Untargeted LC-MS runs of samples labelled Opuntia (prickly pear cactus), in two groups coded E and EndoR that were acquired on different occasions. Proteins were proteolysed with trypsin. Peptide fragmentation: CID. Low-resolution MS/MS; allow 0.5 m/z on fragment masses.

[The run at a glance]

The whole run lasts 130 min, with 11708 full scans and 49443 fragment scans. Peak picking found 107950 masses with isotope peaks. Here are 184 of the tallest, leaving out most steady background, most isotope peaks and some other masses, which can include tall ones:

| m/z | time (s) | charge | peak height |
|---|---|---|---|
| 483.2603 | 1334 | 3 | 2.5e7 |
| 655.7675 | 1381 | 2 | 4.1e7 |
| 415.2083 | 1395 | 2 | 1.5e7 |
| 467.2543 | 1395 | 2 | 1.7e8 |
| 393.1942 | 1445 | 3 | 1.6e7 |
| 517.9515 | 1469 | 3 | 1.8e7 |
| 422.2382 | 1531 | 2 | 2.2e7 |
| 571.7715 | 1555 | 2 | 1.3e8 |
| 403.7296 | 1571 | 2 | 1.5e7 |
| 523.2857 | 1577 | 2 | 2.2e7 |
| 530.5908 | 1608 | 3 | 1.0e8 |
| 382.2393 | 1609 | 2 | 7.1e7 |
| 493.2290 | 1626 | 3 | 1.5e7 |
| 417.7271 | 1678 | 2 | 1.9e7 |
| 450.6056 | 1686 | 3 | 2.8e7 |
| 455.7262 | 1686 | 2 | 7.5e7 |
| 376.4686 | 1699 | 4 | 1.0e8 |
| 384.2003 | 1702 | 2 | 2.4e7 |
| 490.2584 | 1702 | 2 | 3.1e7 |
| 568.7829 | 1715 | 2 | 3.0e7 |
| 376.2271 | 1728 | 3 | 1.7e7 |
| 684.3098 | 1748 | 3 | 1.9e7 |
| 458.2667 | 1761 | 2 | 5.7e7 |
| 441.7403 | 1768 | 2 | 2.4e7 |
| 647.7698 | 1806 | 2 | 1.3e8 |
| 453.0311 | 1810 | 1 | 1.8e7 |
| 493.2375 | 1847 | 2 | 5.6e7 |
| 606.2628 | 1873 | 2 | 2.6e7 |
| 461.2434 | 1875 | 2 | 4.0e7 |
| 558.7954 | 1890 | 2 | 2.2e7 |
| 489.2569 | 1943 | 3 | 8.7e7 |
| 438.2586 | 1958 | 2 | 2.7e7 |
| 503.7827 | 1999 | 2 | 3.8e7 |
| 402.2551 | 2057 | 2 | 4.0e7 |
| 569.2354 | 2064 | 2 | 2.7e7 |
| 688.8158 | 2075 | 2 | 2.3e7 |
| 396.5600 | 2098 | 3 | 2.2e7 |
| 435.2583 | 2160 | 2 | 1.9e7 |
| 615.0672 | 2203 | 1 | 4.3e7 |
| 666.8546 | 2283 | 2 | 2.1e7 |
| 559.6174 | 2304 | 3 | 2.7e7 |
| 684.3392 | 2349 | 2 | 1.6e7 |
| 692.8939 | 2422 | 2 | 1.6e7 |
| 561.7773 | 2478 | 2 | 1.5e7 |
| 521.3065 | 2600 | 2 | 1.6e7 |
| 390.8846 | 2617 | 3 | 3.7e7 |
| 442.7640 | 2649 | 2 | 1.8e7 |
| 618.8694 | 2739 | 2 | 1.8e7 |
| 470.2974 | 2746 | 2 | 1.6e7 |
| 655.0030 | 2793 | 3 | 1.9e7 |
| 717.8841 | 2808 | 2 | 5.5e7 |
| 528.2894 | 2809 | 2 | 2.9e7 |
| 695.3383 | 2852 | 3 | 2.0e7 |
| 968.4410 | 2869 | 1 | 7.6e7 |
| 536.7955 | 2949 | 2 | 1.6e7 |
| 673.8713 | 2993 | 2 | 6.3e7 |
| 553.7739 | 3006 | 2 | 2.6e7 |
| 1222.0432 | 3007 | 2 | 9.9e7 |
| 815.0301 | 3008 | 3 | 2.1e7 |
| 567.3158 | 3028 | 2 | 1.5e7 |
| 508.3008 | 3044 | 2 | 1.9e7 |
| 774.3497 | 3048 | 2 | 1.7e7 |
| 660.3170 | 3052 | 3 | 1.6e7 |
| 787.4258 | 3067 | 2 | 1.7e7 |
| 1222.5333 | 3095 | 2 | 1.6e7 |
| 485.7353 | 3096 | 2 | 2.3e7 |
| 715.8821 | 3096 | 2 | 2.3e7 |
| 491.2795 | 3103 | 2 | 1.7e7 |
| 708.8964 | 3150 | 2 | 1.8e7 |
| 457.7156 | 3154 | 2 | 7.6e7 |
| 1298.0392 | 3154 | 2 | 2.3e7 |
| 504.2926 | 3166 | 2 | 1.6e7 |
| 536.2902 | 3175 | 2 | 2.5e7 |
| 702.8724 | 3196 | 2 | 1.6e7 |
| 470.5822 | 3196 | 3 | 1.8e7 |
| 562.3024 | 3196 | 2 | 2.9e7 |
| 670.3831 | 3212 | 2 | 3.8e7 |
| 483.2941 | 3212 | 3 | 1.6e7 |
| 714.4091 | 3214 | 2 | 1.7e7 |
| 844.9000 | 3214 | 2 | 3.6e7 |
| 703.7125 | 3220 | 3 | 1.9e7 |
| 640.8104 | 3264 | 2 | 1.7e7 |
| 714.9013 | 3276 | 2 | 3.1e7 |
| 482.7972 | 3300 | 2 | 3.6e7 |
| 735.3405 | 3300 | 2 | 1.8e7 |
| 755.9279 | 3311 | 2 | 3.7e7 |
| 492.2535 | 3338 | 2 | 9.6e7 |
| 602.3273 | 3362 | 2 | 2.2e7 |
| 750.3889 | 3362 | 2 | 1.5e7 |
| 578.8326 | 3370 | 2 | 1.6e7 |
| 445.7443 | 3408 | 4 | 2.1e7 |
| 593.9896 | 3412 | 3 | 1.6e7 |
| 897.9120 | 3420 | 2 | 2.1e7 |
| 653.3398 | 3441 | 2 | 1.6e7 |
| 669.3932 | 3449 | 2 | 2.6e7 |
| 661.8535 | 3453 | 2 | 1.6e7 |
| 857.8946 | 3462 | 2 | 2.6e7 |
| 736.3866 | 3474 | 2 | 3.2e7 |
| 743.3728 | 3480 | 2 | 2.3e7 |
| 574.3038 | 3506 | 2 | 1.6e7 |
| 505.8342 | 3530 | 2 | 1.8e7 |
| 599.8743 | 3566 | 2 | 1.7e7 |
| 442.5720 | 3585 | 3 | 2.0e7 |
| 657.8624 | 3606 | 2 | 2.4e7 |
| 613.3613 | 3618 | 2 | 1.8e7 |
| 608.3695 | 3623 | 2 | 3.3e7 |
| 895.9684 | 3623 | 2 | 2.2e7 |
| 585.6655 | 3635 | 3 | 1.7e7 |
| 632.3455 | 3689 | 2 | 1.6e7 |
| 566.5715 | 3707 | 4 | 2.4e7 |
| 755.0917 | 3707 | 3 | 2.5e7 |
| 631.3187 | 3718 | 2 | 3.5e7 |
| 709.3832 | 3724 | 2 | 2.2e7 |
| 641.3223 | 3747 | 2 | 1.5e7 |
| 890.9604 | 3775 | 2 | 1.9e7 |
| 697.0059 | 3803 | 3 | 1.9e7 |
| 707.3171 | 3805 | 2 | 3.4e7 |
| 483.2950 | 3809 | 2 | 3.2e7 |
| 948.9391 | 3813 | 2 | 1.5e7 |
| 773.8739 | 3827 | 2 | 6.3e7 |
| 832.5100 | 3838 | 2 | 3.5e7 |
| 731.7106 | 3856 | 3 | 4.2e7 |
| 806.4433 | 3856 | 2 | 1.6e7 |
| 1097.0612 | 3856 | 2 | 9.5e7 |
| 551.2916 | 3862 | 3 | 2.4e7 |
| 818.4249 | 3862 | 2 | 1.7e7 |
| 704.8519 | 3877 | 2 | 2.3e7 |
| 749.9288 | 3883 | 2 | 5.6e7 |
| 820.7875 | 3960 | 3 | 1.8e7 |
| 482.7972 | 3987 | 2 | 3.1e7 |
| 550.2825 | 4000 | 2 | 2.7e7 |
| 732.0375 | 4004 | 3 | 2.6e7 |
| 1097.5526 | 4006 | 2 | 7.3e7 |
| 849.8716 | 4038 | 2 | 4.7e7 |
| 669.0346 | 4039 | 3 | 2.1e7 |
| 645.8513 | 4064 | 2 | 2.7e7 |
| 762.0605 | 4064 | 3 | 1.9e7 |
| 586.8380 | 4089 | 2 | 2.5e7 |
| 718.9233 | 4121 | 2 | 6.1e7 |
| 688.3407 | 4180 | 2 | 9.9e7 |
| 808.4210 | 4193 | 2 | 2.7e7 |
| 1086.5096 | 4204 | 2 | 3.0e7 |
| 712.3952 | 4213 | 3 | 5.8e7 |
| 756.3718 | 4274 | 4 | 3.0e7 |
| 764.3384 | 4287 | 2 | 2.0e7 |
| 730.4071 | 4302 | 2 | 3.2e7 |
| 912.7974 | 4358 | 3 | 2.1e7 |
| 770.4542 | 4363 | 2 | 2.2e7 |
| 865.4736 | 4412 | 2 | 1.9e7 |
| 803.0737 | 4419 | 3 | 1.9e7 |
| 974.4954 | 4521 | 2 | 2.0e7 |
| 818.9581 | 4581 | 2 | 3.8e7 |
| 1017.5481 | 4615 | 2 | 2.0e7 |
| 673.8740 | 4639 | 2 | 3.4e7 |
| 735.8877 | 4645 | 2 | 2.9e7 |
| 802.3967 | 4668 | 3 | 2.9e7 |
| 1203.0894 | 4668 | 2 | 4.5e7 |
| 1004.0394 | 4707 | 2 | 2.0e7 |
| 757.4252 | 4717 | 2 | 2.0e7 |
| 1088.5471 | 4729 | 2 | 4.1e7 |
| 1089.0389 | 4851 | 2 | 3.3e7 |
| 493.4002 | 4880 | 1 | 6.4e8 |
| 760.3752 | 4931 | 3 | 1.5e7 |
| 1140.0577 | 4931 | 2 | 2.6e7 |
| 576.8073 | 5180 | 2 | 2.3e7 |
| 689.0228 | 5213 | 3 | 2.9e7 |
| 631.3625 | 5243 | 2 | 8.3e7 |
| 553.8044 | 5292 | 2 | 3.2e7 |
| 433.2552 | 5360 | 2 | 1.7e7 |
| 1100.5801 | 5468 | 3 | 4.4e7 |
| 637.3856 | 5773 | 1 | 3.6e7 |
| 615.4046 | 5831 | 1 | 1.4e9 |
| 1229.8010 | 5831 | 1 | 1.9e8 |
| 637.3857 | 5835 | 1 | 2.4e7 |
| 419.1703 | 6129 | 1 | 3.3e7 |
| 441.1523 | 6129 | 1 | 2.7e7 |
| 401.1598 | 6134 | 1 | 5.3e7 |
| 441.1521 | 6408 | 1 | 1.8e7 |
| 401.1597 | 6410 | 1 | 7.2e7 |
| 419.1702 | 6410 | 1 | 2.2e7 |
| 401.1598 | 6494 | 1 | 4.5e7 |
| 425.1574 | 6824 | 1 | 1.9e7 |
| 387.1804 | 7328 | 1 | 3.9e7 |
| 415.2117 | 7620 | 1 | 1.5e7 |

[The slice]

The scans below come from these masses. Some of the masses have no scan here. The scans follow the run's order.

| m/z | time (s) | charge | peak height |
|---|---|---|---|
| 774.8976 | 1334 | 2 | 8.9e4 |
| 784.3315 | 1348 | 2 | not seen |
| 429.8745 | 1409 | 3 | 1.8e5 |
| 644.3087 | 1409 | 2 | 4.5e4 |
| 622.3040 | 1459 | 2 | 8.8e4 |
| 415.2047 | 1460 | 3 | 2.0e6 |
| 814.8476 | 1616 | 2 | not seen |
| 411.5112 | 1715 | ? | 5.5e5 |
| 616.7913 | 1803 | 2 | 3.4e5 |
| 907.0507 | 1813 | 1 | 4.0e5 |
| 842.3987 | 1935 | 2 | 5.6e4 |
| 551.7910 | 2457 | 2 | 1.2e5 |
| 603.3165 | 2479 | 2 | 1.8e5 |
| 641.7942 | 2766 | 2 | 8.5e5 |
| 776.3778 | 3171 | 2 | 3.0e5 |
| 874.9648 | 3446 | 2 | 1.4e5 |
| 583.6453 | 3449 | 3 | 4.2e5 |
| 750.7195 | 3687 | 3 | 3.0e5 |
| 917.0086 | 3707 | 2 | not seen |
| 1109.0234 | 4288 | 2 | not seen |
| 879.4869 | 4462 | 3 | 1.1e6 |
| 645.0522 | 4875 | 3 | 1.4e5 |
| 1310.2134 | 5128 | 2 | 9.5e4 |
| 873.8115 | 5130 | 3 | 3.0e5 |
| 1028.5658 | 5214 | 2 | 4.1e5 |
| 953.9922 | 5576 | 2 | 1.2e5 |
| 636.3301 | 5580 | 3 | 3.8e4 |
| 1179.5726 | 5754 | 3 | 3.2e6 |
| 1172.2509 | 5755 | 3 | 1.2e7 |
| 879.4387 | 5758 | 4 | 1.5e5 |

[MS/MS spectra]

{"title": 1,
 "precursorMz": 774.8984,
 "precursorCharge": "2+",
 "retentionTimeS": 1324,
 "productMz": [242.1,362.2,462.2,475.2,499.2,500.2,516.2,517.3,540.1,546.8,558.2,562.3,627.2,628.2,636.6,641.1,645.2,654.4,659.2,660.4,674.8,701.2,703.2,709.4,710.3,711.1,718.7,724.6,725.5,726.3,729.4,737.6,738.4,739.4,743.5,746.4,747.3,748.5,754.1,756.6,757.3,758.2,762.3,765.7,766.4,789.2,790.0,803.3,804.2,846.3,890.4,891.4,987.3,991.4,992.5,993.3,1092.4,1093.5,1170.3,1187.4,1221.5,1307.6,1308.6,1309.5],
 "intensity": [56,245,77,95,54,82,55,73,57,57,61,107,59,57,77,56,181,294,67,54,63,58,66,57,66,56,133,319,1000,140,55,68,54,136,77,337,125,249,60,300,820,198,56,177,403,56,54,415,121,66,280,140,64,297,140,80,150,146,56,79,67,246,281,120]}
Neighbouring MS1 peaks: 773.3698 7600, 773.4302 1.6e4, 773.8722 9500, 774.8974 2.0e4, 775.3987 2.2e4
Assignment: IQSQTTSGPSSISQK
Match confidence: very strong
Runners-up: none
Ion assignments: 242.1 (b(2)), 362.2 (y(3)), 475.2 (y(4)), 540.1 (b(5)-H2O), 546.8 (y(11)++), 558.2 (b(5)), 562.3 (y(5)), 641.1 (b(6)-H2O), 645.2 (y(13)-H2O++), 654.4 (y(13)++), 659.2 (b(6)), 746.4 (y(7)), 747.3 (y(7) iso1), 765.7 (precursor-H2O++), 803.3 (y(8) or b(8)), 890.4 (y(9)), 891.4 (y(9) iso1), 987.3 (b(10)), 991.4 (y(10)), 992.5 (y(10) iso1), 1092.4 (y(11)), 1187.4 (b(12)), 1307.6 (y(13))

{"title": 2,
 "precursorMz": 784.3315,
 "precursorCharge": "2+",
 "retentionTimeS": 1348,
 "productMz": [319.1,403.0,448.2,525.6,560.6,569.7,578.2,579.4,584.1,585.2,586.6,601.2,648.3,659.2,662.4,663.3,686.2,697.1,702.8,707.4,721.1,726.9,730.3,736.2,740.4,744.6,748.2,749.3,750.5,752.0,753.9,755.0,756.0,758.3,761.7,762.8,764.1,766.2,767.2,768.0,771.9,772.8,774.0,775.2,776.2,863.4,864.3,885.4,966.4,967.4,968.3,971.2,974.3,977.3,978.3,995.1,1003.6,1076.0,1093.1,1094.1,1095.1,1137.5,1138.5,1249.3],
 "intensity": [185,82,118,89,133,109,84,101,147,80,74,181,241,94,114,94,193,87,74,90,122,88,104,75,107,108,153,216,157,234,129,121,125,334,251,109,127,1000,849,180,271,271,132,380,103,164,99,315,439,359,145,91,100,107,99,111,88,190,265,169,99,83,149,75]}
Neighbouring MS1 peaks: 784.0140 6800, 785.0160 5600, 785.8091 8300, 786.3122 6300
Assignment: EDDAC(cam)NSQSLETAK
Match confidence: very strong
Runners-up: none
Ion assignments: 319.1 (y(3)), 403.0 (a(4)), 448.2 (y(4)), 648.3 (y(6)), 662.4 (y(12)++), 775.2 (precursor-H2O++), 863.4 (y(8)), 864.3 (y(8) iso1), 977.3 (y(9)), 1137.5 (y(10)), 1249.3 (b(11))

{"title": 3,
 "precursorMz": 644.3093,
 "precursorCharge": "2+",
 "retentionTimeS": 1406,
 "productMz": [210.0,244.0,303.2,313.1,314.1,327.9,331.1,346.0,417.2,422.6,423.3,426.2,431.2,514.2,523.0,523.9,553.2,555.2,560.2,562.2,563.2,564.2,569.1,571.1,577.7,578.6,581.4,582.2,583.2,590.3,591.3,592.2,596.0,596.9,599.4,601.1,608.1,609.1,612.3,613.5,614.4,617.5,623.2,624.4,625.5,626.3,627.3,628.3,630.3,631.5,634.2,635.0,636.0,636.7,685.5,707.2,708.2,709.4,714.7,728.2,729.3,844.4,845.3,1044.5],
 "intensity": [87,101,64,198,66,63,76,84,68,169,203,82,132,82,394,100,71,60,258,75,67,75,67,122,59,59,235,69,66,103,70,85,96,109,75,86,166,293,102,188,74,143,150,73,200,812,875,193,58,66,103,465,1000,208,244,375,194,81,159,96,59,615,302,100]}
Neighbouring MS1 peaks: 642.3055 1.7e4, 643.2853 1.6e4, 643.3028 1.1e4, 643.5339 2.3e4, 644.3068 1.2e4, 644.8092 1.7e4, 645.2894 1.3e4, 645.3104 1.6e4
Assignment: NESIHFEQQR
Match confidence: very strong
Runners-up: none
Ion assignments: 244.0 (b(2)), 313.1 (b(3)-H2O), 331.1 (b(3)), 426.2 (b(4)-H2O), 431.2 (y(3)), 523.0 (y(8)++), 553.2 (a(5)), 560.2 (y(4)), 564.2 (b(5)-NH3), 581.4 (b(5)), 582.2 (b(5) iso1), 635.0 (precursor-H2O++), 707.2 (y(5)), 708.2 (y(5) iso1), 728.2 (b(6)), 729.3 (b(6) iso1), 844.4 (y(6)), 845.3 (y(6) iso1), 1044.5 (y(8))

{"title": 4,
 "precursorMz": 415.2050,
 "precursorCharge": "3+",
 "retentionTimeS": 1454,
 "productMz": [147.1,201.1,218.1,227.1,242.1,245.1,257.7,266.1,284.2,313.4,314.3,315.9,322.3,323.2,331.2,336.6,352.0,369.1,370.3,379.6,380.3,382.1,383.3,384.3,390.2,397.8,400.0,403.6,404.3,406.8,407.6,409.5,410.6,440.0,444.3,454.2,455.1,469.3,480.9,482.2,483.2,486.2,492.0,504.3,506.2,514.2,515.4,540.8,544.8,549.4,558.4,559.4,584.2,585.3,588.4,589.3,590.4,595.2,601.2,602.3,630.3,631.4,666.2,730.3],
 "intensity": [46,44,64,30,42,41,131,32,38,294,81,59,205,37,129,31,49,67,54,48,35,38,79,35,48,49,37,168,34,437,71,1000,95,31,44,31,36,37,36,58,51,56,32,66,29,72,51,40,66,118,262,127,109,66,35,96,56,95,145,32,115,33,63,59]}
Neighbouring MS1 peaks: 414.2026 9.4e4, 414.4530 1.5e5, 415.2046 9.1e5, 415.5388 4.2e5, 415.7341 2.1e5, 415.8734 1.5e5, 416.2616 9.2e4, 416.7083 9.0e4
Assignment: KDEIDEMVHK
Match confidence: very strong
Runners-up: none
Ion assignments: 147.1 (y(1)), 257.7 (y(4)++), 284.2 (y(2)), 313.4 (y(5)-H2O++), 322.3 (y(5)++), 383.3 (y(3)), 409.5 (precursor-H2O+++), 486.2 (b(4)), 514.2 (y(4)), 549.4 (b(9)++ or y(9)-H2O++), 558.4 (y(9)++), 584.2 (b(5)-NH3), 601.2 (b(5)), 602.3 (b(5) iso1), 730.3 (b(6))

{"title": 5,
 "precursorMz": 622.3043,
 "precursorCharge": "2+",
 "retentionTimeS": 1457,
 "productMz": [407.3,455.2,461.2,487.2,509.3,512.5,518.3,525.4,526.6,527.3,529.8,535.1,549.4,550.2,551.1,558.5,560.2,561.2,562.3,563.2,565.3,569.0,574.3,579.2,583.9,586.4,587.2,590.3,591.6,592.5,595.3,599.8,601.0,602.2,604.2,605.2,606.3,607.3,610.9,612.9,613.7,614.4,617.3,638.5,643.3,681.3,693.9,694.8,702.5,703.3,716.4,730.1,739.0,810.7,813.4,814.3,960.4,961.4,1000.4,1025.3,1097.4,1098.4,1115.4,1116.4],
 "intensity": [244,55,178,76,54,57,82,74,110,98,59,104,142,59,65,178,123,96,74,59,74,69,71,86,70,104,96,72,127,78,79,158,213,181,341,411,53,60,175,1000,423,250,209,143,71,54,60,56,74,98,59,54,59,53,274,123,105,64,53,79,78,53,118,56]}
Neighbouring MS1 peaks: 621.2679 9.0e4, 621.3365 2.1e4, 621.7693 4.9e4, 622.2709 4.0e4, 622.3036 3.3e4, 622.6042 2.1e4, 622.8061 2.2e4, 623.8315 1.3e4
Assignment: KDEIDEMVHK
Match confidence: strong
Runners-up: none
Ion assignments: 549.4 (b(9)++ or y(9)-H2O++), 558.5 (y(9)++), 612.9 (precursor-H2O++), 643.3 (y(5)), 730.1 (b(6)), 960.4 (b(8)), 961.4 (b(8) iso1), 1000.4 (y(8)), 1115.4 (y(9)), 1116.4 (y(9) iso1)

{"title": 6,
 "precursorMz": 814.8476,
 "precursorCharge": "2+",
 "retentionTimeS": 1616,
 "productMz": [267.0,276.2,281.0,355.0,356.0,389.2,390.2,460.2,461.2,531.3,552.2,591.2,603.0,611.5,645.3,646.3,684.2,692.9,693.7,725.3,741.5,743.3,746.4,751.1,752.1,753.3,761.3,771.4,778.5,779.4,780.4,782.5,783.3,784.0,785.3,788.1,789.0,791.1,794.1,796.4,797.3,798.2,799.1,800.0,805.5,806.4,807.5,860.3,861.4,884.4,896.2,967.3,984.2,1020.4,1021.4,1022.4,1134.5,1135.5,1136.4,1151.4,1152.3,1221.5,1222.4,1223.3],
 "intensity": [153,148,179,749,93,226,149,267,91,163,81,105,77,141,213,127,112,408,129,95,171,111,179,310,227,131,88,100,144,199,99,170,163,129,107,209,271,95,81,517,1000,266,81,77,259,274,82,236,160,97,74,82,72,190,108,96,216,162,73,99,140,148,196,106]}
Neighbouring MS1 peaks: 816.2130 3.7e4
Assignment: EDYSNC(cam)NTNAALEK
Match confidence: very strong
Runners-up: none
Ion assignments: 276.2 (y(2)), 389.2 (y(3)), 460.2 (y(4)), 461.2 (y(4) iso1), 531.3 (y(5)), 591.2 (b(5)-H2O), 611.5 (y(11)++), 645.3 (y(6)), 692.9 (y(12)++), 746.4 (y(7)), 860.3 (y(8)), 861.4 (y(8) iso1), 967.3 (b(8)-NH3), 984.2 (b(8)), 1020.4 (y(9)), 1021.4 (y(9) iso1), 1134.5 (y(10)), 1135.5 (y(10) iso1), 1151.4 (b(10)-H2O), 1152.3 (b(10)-NH3), 1221.5 (y(11)), 1222.4 (b(11)-H2O), 1223.3 (b(11)-H2O iso1)

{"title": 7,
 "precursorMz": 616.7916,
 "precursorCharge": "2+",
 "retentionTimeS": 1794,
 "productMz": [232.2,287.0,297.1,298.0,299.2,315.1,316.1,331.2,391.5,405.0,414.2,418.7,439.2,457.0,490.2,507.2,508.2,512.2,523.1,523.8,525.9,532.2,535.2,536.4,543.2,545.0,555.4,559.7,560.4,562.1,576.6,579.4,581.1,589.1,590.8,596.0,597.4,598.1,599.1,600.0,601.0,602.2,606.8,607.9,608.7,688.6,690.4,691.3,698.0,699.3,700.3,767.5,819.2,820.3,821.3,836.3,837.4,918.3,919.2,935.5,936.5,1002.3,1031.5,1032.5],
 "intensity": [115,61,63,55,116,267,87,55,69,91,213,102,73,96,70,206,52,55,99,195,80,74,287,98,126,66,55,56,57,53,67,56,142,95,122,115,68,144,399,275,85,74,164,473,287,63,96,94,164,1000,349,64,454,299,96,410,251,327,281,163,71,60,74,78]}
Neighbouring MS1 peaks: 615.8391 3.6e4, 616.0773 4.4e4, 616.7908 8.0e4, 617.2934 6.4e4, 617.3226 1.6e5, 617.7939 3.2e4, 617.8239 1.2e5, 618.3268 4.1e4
Assignment: NSLVEDDEVGR
Match confidence: very strong
Runners-up: none
Ion assignments: 232.2 (y(2)), 297.1 (b(3)-H2O), 315.1 (b(3)), 331.2 (y(3)), 414.2 (b(4)), 543.2 (b(5)), 559.7 (y(10)++), 607.9 (precursor-H2O++), 690.4 (y(6)), 819.2 (y(7)), 820.3 (y(7) iso1), 918.3 (y(8)), 1031.5 (y(9))

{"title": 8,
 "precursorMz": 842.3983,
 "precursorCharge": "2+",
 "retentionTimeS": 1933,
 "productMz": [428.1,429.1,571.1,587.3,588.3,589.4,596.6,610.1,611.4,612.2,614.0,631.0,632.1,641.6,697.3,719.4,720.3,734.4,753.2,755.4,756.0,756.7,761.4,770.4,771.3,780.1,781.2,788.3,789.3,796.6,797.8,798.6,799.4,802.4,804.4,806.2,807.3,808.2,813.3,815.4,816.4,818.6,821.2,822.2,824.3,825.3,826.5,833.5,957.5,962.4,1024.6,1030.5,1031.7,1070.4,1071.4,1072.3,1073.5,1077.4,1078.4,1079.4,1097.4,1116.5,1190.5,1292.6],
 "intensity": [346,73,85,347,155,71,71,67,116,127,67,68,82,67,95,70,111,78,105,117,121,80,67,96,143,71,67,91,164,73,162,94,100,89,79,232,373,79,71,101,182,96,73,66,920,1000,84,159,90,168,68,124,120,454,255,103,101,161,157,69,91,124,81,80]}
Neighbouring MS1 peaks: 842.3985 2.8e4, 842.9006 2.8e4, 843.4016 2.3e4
Assignment: GSTFTIDC(cam)SKPVEDK
Match confidence: strong
Runners-up: none
Ion assignments: 587.3 (y(5)), 588.3 (y(5) iso1), 697.3 (y(6)-H2O), 770.4 (y(13)++), 802.4 (y(7)), 833.5 (precursor-H2O++), 962.4 (y(8)), 1077.4 (y(9)), 1097.4 (b(10)), 1190.5 (y(10))

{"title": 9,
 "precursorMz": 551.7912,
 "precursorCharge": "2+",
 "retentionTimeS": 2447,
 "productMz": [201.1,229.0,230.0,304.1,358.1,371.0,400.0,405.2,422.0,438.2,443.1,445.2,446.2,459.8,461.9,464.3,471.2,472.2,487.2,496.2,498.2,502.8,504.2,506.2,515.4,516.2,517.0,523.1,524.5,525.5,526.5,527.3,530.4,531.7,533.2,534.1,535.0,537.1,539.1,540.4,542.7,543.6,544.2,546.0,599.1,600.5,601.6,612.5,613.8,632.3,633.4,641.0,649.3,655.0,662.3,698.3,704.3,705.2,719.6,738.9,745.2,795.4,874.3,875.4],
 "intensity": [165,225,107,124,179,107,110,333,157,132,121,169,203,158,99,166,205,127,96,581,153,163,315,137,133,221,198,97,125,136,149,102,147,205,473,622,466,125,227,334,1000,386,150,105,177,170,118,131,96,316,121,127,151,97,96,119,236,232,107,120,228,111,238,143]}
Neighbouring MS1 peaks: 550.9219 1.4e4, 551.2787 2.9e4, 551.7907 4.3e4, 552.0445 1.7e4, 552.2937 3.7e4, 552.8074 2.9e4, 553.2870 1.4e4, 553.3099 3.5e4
Assignment: DIELQVTER
Match confidence: very strong
Runners-up: none
Ion assignments: 201.1 (a(2)), 229.0 (b(2)), 304.1 (y(2)), 358.1 (b(3)), 405.2 (y(3)), 471.2 (b(4)), 504.2 (y(4)), 542.7 (precursor-H2O++), 632.3 (y(5)), 633.4 (y(5) iso1), 698.3 (b(6)), 745.2 (y(6)), 874.3 (y(7)), 875.4 (y(7) iso1)

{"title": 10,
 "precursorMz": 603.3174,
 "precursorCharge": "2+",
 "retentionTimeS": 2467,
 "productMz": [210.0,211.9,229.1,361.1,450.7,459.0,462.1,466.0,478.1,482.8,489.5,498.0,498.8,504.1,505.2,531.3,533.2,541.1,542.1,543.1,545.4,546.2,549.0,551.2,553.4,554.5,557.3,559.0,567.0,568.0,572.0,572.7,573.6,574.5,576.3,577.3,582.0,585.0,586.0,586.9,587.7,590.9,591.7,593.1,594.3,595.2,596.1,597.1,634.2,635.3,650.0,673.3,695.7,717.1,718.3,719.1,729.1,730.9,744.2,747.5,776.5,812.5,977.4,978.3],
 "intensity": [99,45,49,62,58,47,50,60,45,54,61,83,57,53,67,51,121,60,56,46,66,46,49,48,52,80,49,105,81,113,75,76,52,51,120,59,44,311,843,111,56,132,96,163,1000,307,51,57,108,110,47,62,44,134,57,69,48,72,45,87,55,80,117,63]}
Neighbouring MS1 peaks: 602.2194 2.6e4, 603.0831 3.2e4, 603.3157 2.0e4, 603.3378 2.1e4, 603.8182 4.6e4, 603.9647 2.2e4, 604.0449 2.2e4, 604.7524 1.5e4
Assignment: LDTELTASDLK
Match confidence: very strong
Runners-up: none
Ion assignments: 229.1 (b(2)), 459.0 (b(4)), 462.1 (y(4)), 533.2 (y(5)), 594.3 (precursor-H2O++), 634.2 (y(6)), 673.3 (b(6)), 744.2 (b(7)), 747.5 (y(7)), 977.4 (y(9)), 978.3 (y(9) iso1)

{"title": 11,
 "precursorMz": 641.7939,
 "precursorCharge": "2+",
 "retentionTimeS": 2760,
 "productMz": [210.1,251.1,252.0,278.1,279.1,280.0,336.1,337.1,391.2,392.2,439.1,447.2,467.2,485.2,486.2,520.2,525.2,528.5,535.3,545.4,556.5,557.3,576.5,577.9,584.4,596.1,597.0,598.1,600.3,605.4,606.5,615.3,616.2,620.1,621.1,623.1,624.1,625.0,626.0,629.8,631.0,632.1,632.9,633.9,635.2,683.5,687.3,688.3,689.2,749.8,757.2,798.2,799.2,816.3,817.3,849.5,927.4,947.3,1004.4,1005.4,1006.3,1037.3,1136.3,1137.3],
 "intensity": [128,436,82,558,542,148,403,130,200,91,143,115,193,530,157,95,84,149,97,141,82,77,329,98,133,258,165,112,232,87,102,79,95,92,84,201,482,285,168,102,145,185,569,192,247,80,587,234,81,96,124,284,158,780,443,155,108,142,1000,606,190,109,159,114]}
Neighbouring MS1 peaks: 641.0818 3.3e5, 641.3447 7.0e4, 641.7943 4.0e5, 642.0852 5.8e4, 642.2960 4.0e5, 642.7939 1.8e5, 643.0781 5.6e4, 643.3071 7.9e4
Assignment: MFGMESDPAAVK
Match confidence: very strong
Runners-up: none
Ion assignments: 251.1 (a(2)), 336.1 (b(3)), 439.1 (a(4)), 467.2 (b(4) or y(5)-H2O), 485.2 (y(5)), 486.2 (y(5) iso1), 576.5 (y(11)++), 596.1 (b(5)), 600.3 (y(6)), 632.9 (precursor-H2O++), 687.3 (y(7)), 688.3 (y(7) iso1), 798.2 (b(7)), 799.2 (b(7) iso1), 816.3 (y(8)), 817.3 (y(8) iso1), 947.3 (y(9)), 1004.4 (y(10)), 1005.4 (y(10) iso1), 1037.3 (b(10)), 1136.3 (b(11)), 1137.3 (b(11) iso1)

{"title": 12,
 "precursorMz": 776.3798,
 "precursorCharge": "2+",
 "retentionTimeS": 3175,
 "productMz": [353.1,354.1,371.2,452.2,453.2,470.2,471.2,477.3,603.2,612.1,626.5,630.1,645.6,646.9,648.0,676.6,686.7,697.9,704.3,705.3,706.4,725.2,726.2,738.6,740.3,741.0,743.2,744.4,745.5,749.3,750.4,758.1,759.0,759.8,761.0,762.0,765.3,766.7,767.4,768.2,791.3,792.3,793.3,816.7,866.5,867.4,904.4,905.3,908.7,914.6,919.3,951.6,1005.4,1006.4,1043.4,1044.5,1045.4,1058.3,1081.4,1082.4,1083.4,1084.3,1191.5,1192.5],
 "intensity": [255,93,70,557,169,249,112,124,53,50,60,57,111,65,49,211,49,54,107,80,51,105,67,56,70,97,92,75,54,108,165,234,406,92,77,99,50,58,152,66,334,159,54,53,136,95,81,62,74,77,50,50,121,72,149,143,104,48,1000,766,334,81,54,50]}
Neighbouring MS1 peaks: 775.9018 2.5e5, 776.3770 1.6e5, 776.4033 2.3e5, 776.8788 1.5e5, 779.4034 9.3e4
Assignment: EAC(cam)WTISNITAGTK
Match confidence: very strong
Runners-up: none
Ion assignments: 477.3 (y(5)), 630.1 (b(5)-H2O), 676.6 (y(12)++), 704.3 (y(7)), 743.2 (b(6)-H2O), 767.4 (precursor-H2O++), 791.3 (y(8)), 792.3 (y(8) iso1), 904.4 (y(9)), 1005.4 (y(10)), 1006.4 (y(10) iso1), 1058.3 (b(9)-NH3), 1191.5 (y(11)), 1192.5 (y(11) iso1)

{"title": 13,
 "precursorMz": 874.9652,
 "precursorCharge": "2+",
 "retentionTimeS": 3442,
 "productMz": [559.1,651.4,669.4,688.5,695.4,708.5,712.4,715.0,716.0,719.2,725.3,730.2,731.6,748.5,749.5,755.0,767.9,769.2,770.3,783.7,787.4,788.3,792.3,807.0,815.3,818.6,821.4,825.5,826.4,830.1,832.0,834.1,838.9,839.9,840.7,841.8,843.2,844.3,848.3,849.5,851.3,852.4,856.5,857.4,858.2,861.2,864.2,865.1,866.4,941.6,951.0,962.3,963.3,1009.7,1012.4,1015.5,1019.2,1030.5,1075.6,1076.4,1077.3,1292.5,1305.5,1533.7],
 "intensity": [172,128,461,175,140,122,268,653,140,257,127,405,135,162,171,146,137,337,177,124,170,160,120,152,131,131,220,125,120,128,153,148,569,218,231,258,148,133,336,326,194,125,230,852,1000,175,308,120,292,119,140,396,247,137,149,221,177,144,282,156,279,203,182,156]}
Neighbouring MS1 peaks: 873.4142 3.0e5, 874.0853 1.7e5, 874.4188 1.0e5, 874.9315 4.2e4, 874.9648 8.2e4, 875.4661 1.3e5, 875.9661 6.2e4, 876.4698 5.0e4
Assignment: SKIESELSGVC(cam)ASILR
Match confidence: very strong
Runners-up: none
Ion assignments: 559.1 (y(5)), 719.2 (y(6)), 769.2 (b(7)-H2O), 787.4 (b(7)), 857.4 (b(8)-NH3 or y(8)-H2O), 962.3 (y(9)), 963.3 (y(9) iso1), 1012.4 (b(10)-H2O), 1030.5 (b(10)), 1075.6 (y(10)), 1533.7 (y(14))

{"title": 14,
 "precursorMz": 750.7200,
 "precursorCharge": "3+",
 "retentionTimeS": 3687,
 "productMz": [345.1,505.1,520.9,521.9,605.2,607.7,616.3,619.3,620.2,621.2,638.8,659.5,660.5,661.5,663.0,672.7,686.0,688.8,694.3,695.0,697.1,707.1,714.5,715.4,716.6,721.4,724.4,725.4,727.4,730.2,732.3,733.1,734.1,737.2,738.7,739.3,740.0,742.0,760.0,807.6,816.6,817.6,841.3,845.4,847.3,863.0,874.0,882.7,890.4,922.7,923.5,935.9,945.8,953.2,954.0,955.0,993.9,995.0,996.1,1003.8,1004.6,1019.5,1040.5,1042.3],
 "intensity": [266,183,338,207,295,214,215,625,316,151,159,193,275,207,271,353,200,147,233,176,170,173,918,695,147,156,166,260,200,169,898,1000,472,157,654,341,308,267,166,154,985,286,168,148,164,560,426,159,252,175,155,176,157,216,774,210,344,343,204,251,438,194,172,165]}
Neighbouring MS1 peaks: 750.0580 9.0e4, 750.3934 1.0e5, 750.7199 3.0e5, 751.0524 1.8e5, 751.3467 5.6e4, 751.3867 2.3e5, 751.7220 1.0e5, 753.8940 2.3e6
Assignment: RIFVEELGASESSLLNC(cam)TPK
Match confidence: strong
Runners-up: none
Ion assignments: 345.1 (y(3)), 505.1 (y(4)), 616.3 (b(11)++), 619.3 (y(5)), 620.2 (y(5) iso1), 732.3 (y(6)), 738.7 (y(14)++), 760.0 (b(14)++), 816.6 (b(15)++), 845.4 (y(7)), 1019.5 (y(9))

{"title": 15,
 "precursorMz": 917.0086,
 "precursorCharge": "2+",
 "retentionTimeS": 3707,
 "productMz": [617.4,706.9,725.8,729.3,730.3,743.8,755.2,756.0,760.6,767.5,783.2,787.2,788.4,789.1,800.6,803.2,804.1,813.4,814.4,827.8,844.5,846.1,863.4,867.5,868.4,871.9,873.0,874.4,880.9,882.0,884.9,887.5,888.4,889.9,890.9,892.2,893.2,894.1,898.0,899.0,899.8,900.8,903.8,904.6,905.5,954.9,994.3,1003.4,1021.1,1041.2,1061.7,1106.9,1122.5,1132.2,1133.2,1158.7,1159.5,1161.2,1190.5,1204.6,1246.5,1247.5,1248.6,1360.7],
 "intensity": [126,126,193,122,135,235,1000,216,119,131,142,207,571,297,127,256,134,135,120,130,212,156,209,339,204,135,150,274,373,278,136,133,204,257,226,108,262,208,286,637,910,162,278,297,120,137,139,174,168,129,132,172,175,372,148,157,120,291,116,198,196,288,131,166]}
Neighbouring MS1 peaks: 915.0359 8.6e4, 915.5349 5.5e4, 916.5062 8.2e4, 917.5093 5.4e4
Assignment: VPLYIGSVEEVEKLEK with an M+1 precursor
Match confidence: weak
Runners-up: none
Ion assignments: 730.3 (b(7)), 874.4 (y(7)), 1003.4 (y(8)), 1246.5 (y(11))

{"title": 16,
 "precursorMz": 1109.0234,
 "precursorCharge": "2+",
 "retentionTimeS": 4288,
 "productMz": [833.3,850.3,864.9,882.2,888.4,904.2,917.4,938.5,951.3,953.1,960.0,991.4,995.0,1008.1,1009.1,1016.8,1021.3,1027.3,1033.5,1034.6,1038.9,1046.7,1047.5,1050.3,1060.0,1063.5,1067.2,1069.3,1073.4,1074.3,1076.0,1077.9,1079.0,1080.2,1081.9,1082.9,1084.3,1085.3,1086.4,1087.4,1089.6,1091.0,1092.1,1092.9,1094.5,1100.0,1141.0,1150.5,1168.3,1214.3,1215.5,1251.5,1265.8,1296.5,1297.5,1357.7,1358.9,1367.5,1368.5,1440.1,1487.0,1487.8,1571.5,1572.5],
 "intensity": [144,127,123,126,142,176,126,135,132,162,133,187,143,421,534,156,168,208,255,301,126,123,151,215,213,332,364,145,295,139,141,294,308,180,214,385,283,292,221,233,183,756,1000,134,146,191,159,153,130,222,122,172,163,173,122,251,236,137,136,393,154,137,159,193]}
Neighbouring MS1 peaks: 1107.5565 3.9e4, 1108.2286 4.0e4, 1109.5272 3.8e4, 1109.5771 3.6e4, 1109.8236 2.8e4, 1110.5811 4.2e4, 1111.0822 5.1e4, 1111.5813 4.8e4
Assignment: ALYNALGFAQTNFQNEMER
Match confidence: strong
Runners-up: none
Ion assignments: 833.3 (b(8)-NH3), 850.3 (b(8)), 1067.2 (y(8)), 1100.0 (precursor-H2O++), 1150.5 (b(11) or y(9)-H2O), 1168.3 (y(9)), 1296.5 (y(10)), 1297.5 (y(10) iso1), 1367.5 (y(11)), 1368.5 (y(11) iso1)

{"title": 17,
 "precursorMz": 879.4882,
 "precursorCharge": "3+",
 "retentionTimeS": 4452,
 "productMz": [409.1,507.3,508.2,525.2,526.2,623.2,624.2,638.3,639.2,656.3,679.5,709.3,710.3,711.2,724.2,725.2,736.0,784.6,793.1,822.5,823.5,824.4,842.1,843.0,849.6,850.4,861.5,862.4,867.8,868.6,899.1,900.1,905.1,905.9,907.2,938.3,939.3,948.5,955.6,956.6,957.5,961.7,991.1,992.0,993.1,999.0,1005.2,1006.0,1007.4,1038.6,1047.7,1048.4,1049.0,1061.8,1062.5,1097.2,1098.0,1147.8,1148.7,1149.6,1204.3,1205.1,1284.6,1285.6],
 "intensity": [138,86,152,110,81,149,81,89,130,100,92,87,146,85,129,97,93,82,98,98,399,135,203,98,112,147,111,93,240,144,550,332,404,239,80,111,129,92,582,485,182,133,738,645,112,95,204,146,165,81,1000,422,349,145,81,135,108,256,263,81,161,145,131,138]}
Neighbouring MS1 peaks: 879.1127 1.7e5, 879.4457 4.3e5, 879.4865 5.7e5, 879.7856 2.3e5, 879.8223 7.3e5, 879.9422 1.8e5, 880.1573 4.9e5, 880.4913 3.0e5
Assignment: QTITVLALNNAAMGSLTSGHPLSVIK
Match confidence: very strong
Runners-up: none
Ion assignments: 656.3 (y(6) or b(6)), 822.5 (b(8)-H2O), 823.5 (b(8)-NH3), 824.4 (b(8)-NH3 iso1), 842.1 (y(17)++), 850.4 (y(8) or b(17)++), 899.1 (y(18)++), 955.6 (y(19)++), 991.1 (y(20)++ or b(20)++), 1038.6 (y(10)), 1047.7 (y(21)++), 1097.2 (y(22)++), 1147.8 (y(23)++), 1204.3 (y(24)++)

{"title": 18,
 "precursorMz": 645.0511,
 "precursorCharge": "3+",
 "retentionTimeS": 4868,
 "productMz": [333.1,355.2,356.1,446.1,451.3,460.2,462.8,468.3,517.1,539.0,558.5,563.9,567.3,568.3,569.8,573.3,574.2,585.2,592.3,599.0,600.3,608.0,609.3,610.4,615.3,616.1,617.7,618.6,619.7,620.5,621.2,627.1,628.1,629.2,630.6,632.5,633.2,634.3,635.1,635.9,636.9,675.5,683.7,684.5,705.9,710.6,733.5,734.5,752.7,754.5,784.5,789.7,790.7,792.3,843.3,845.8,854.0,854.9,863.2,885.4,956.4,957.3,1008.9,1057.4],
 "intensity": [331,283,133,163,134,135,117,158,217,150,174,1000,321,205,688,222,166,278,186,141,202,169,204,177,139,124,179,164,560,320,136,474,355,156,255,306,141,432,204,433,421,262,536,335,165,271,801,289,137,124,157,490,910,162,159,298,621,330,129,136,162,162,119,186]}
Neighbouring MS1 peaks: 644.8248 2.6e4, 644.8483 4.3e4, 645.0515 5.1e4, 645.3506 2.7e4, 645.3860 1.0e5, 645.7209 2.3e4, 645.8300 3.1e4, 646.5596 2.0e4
Assignment: LLQLVQPAFQSILGHLR
Match confidence: very strong
Runners-up: none
Ion assignments: 355.2 (b(3)), 451.3 (b(4)-NH3), 462.8 (y(8)++), 468.3 (b(4)), 567.3 (b(5)), 569.8 (b(10)++ or y(15)+++), 619.7 (y(11)++), 683.7 (y(12)++), 733.5 (y(13)++), 789.7 (y(14)++), 854.0 (y(15)++)

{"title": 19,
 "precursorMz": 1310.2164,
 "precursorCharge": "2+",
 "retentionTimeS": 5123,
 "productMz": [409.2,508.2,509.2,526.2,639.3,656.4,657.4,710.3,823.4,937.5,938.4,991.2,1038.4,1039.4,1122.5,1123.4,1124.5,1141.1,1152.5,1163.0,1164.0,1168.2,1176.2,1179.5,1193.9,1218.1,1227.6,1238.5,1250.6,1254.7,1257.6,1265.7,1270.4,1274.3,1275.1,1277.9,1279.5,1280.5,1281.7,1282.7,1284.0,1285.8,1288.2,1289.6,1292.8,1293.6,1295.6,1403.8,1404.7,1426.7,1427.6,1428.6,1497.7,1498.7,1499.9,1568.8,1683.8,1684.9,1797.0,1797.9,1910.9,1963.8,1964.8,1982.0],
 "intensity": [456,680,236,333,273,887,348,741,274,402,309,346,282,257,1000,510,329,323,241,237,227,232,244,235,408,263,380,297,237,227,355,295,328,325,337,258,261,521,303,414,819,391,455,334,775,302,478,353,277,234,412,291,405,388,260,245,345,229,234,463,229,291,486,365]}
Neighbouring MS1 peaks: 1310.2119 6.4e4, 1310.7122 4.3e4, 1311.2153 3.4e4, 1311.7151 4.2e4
Assignment: (pyro)-QTITVLALNNAAMGSLTSGHPLSVIK
Match confidence: very strong
Runners-up: none
Ion assignments: 409.2 (b(4)-H2O), 508.2 (b(5)-H2O), 526.2 (b(5)), 639.3 (b(6)), 656.4 (y(6)), 657.4 (y(6) iso1), 710.3 (b(7)), 823.4 (b(8)), 937.5 (y(9) or b(9)), 991.2 (y(20)++), 1038.4 (y(10)), 1122.5 (b(11)), 1123.4 (b(11) iso1), 1238.5 (y(12)), 1254.7 (y(25)++), 1295.6 (y(13)), 1426.7 (y(14)), 1497.7 (y(15)), 1498.7 (y(15) iso1), 1568.8 (y(16)), 1797.0 (y(18)), 1963.8 (b(20))

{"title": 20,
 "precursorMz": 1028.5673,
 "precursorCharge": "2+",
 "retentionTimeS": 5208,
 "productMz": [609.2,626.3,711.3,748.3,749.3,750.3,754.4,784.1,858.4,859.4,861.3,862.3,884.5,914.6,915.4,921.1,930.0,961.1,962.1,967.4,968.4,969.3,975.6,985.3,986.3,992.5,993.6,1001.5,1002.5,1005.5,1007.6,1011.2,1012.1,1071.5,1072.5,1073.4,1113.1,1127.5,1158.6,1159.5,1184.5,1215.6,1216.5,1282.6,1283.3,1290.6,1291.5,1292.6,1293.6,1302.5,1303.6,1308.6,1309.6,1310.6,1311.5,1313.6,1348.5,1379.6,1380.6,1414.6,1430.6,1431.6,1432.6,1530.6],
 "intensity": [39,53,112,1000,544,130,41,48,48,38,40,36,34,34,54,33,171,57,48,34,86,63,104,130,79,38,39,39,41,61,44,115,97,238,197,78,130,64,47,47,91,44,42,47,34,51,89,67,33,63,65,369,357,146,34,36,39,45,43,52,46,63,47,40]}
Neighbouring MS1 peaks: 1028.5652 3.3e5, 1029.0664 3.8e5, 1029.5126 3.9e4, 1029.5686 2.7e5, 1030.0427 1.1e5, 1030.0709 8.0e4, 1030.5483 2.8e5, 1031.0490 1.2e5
Assignment: NLLWVQSGSPLIPLSEFR
Match confidence: very strong
Runners-up: none
Ion assignments: 609.2 (b(5)-NH3), 626.3 (b(5)), 748.3 (y(6)), 749.3 (y(6) iso1), 754.4 (b(6)), 861.3 (y(7)), 967.4 (b(9)-H2O), 968.4 (b(9)-NH3), 969.3 (b(9)-NH3 iso1), 985.3 (b(9)), 986.3 (b(9) iso1), 1071.5 (y(9)), 1072.5 (y(9) iso1), 1158.6 (y(10)), 1215.6 (y(11)), 1216.5 (y(11) iso1), 1290.6 (b(12)-H2O), 1291.5 (b(12)-NH3), 1292.6 (b(12)-NH3 iso1), 1302.5 (y(12)), 1308.6 (b(12)), 1309.6 (b(12) iso1), 1430.6 (y(13))

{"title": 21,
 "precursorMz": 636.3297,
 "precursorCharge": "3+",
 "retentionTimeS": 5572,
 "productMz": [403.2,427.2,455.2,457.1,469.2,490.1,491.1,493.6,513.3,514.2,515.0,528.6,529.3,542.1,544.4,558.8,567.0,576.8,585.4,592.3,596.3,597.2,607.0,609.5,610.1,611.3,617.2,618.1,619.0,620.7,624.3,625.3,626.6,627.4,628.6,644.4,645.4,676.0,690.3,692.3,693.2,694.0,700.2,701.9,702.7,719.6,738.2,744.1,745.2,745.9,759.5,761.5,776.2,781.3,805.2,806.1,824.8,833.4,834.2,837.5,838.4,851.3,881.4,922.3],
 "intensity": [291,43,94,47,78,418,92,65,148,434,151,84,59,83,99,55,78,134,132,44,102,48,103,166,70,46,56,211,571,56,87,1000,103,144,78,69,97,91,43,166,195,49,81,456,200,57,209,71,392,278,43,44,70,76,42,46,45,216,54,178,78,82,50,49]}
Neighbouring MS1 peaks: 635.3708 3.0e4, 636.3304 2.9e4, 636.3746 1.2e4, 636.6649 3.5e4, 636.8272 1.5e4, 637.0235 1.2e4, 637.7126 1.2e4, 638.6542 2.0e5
Assignment: AGLDNSSVLQAIDEFISK
Match confidence: strong
Runners-up: none
Ion assignments: 585.4 (b(12)++), 645.4 (b(7)), 833.4 (y(15)++ or y(7)-H2O), 837.5 (b(16)++), 851.3 (y(7))

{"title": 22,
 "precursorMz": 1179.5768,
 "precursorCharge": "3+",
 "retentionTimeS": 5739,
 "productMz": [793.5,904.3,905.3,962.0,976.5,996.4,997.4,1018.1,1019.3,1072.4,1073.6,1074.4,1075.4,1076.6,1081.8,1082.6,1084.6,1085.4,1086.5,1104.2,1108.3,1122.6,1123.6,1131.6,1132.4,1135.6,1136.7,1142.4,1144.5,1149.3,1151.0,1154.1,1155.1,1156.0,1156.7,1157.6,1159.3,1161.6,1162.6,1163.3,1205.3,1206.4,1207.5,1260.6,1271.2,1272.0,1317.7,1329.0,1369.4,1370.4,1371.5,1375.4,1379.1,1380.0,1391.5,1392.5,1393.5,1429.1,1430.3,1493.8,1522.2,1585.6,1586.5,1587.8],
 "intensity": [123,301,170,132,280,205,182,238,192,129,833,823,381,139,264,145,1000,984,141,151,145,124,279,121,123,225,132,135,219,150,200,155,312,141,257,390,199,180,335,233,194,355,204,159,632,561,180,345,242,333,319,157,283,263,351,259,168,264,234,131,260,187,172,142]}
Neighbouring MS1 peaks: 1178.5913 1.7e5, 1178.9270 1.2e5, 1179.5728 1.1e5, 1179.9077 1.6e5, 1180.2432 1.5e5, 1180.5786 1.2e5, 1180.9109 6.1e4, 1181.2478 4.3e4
Assignment: VAGGPLGEVTDPLYPGGSFDPLGLADDPEAFAELK plus a sodium ion in place of a proton (+21.982 Da), site not determined
Match confidence: weak
Runners-up: none
Ion assignments: 904.3 (y(8)), 905.3 (y(8) iso1), 976.5 (b(20)++), 996.4 (y(19)++), 1073.6 (y(21)++), 1081.8 (b(22)++), 1155.1 (y(22)++), 1157.6 (b(24)-H2O++), 1260.6 (y(24)++), 1329.0 (y(25)++), 1379.1 (y(26)++), 1391.5 (b(14)), 1392.5 (b(14) iso1), 1429.1 (y(27)++), 1585.6 (y(15)), 1586.5 (y(15) iso1)

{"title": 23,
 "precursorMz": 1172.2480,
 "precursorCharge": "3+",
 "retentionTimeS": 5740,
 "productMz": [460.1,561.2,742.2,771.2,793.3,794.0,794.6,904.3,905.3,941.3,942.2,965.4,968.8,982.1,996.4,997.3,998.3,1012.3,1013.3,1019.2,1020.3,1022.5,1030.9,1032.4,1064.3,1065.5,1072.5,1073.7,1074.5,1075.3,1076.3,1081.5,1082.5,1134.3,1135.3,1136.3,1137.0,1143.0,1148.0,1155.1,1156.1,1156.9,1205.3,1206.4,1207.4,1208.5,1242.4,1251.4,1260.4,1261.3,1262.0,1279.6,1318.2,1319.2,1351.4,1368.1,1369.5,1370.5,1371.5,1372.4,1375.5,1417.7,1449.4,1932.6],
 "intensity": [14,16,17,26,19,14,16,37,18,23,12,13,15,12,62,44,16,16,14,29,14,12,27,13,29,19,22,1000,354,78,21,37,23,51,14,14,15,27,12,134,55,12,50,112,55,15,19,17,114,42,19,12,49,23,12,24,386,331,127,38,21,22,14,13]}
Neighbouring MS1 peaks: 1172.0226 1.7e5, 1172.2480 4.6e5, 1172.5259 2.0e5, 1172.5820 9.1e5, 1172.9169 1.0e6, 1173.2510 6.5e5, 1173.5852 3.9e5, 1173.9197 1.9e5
Assignment: VAGGPLGEVTDPLYPGGSFDPLGLADDPEAFAELK
Match confidence: strong
Runners-up: none
Ion assignments: 904.3 (y(8)), 905.3 (y(8) iso1), 1019.2 (y(9)), 1020.3 (y(9) iso1), 1064.3 (y(21)-H2O++), 1073.7 (y(21)++), 1134.3 (y(10)), 1135.3 (y(10) iso1), 1155.1 (y(22)++), 1205.3 (y(11)), 1206.4 (b(13)), 1207.4 (b(13) iso1), 1260.4 (y(24)++), 1368.1 (y(26)++), 1369.5 (b(14)), 1370.5 (b(14) iso1), 1375.5 (y(13)), 1417.7 (y(27)++)

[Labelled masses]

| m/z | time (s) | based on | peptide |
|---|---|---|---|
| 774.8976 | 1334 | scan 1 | IQSQTTSGPSSISQK |
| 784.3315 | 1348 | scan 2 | EDDAC(cam)NSQSLETAK |
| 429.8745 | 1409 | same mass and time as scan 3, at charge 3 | NESIHFEQQR |
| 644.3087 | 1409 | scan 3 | NESIHFEQQR |
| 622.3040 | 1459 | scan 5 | KDEIDEMVHK |
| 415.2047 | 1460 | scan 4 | KDEIDEMVHK |
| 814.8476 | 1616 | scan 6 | EDYSNC(cam)NTNAALEK |
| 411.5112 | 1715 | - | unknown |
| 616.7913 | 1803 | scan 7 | NSLVEDDEVGR |
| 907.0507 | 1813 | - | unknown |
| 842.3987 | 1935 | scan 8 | GSTFTIDC(cam)SKPVEDK |
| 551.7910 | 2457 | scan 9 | DIELQVTER |
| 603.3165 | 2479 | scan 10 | LDTELTASDLK |
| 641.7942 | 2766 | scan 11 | MFGMESDPAAVK |
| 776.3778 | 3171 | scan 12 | EAC(cam)WTISNITAGTK |
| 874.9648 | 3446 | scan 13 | SKIESELSGVC(cam)ASILR |
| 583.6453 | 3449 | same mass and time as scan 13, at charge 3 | SKIESELSGVC(cam)ASILR |
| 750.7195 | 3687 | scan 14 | RIFVEELGASESSLLNC(cam)TPK |
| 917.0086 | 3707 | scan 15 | VPLYIGSVEEVEKLEK with an M+1 precursor (only a guess) |
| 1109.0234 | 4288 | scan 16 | ALYNALGFAQTNFQNEMER |
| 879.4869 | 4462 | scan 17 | QTITVLALNNAAMGSLTSGHPLSVIK |
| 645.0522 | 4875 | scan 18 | LLQLVQPAFQSILGHLR |
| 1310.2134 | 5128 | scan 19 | (pyro)-QTITVLALNNAAMGSLTSGHPLSVIK |
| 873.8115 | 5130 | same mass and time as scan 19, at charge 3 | (pyro)-QTITVLALNNAAMGSLTSGHPLSVIK |
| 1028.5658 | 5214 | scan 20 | NLLWVQSGSPLIPLSEFR |
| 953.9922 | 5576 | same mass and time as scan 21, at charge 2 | AGLDNSSVLQAIDEFISK |
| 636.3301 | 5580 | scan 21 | AGLDNSSVLQAIDEFISK |
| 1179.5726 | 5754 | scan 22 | VAGGPLGEVTDPLYPGGSFDPLGLADDPEAFAELK with a sodium ion in place of a proton (+21.982 Da) (unlocalised) (only a guess) |
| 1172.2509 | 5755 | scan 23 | VAGGPLGEVTDPLYPGGSFDPLGLADDPEAFAELK |
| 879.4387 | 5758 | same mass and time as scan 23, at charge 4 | VAGGPLGEVTDPLYPGGSFDPLGLADDPEAFAELK |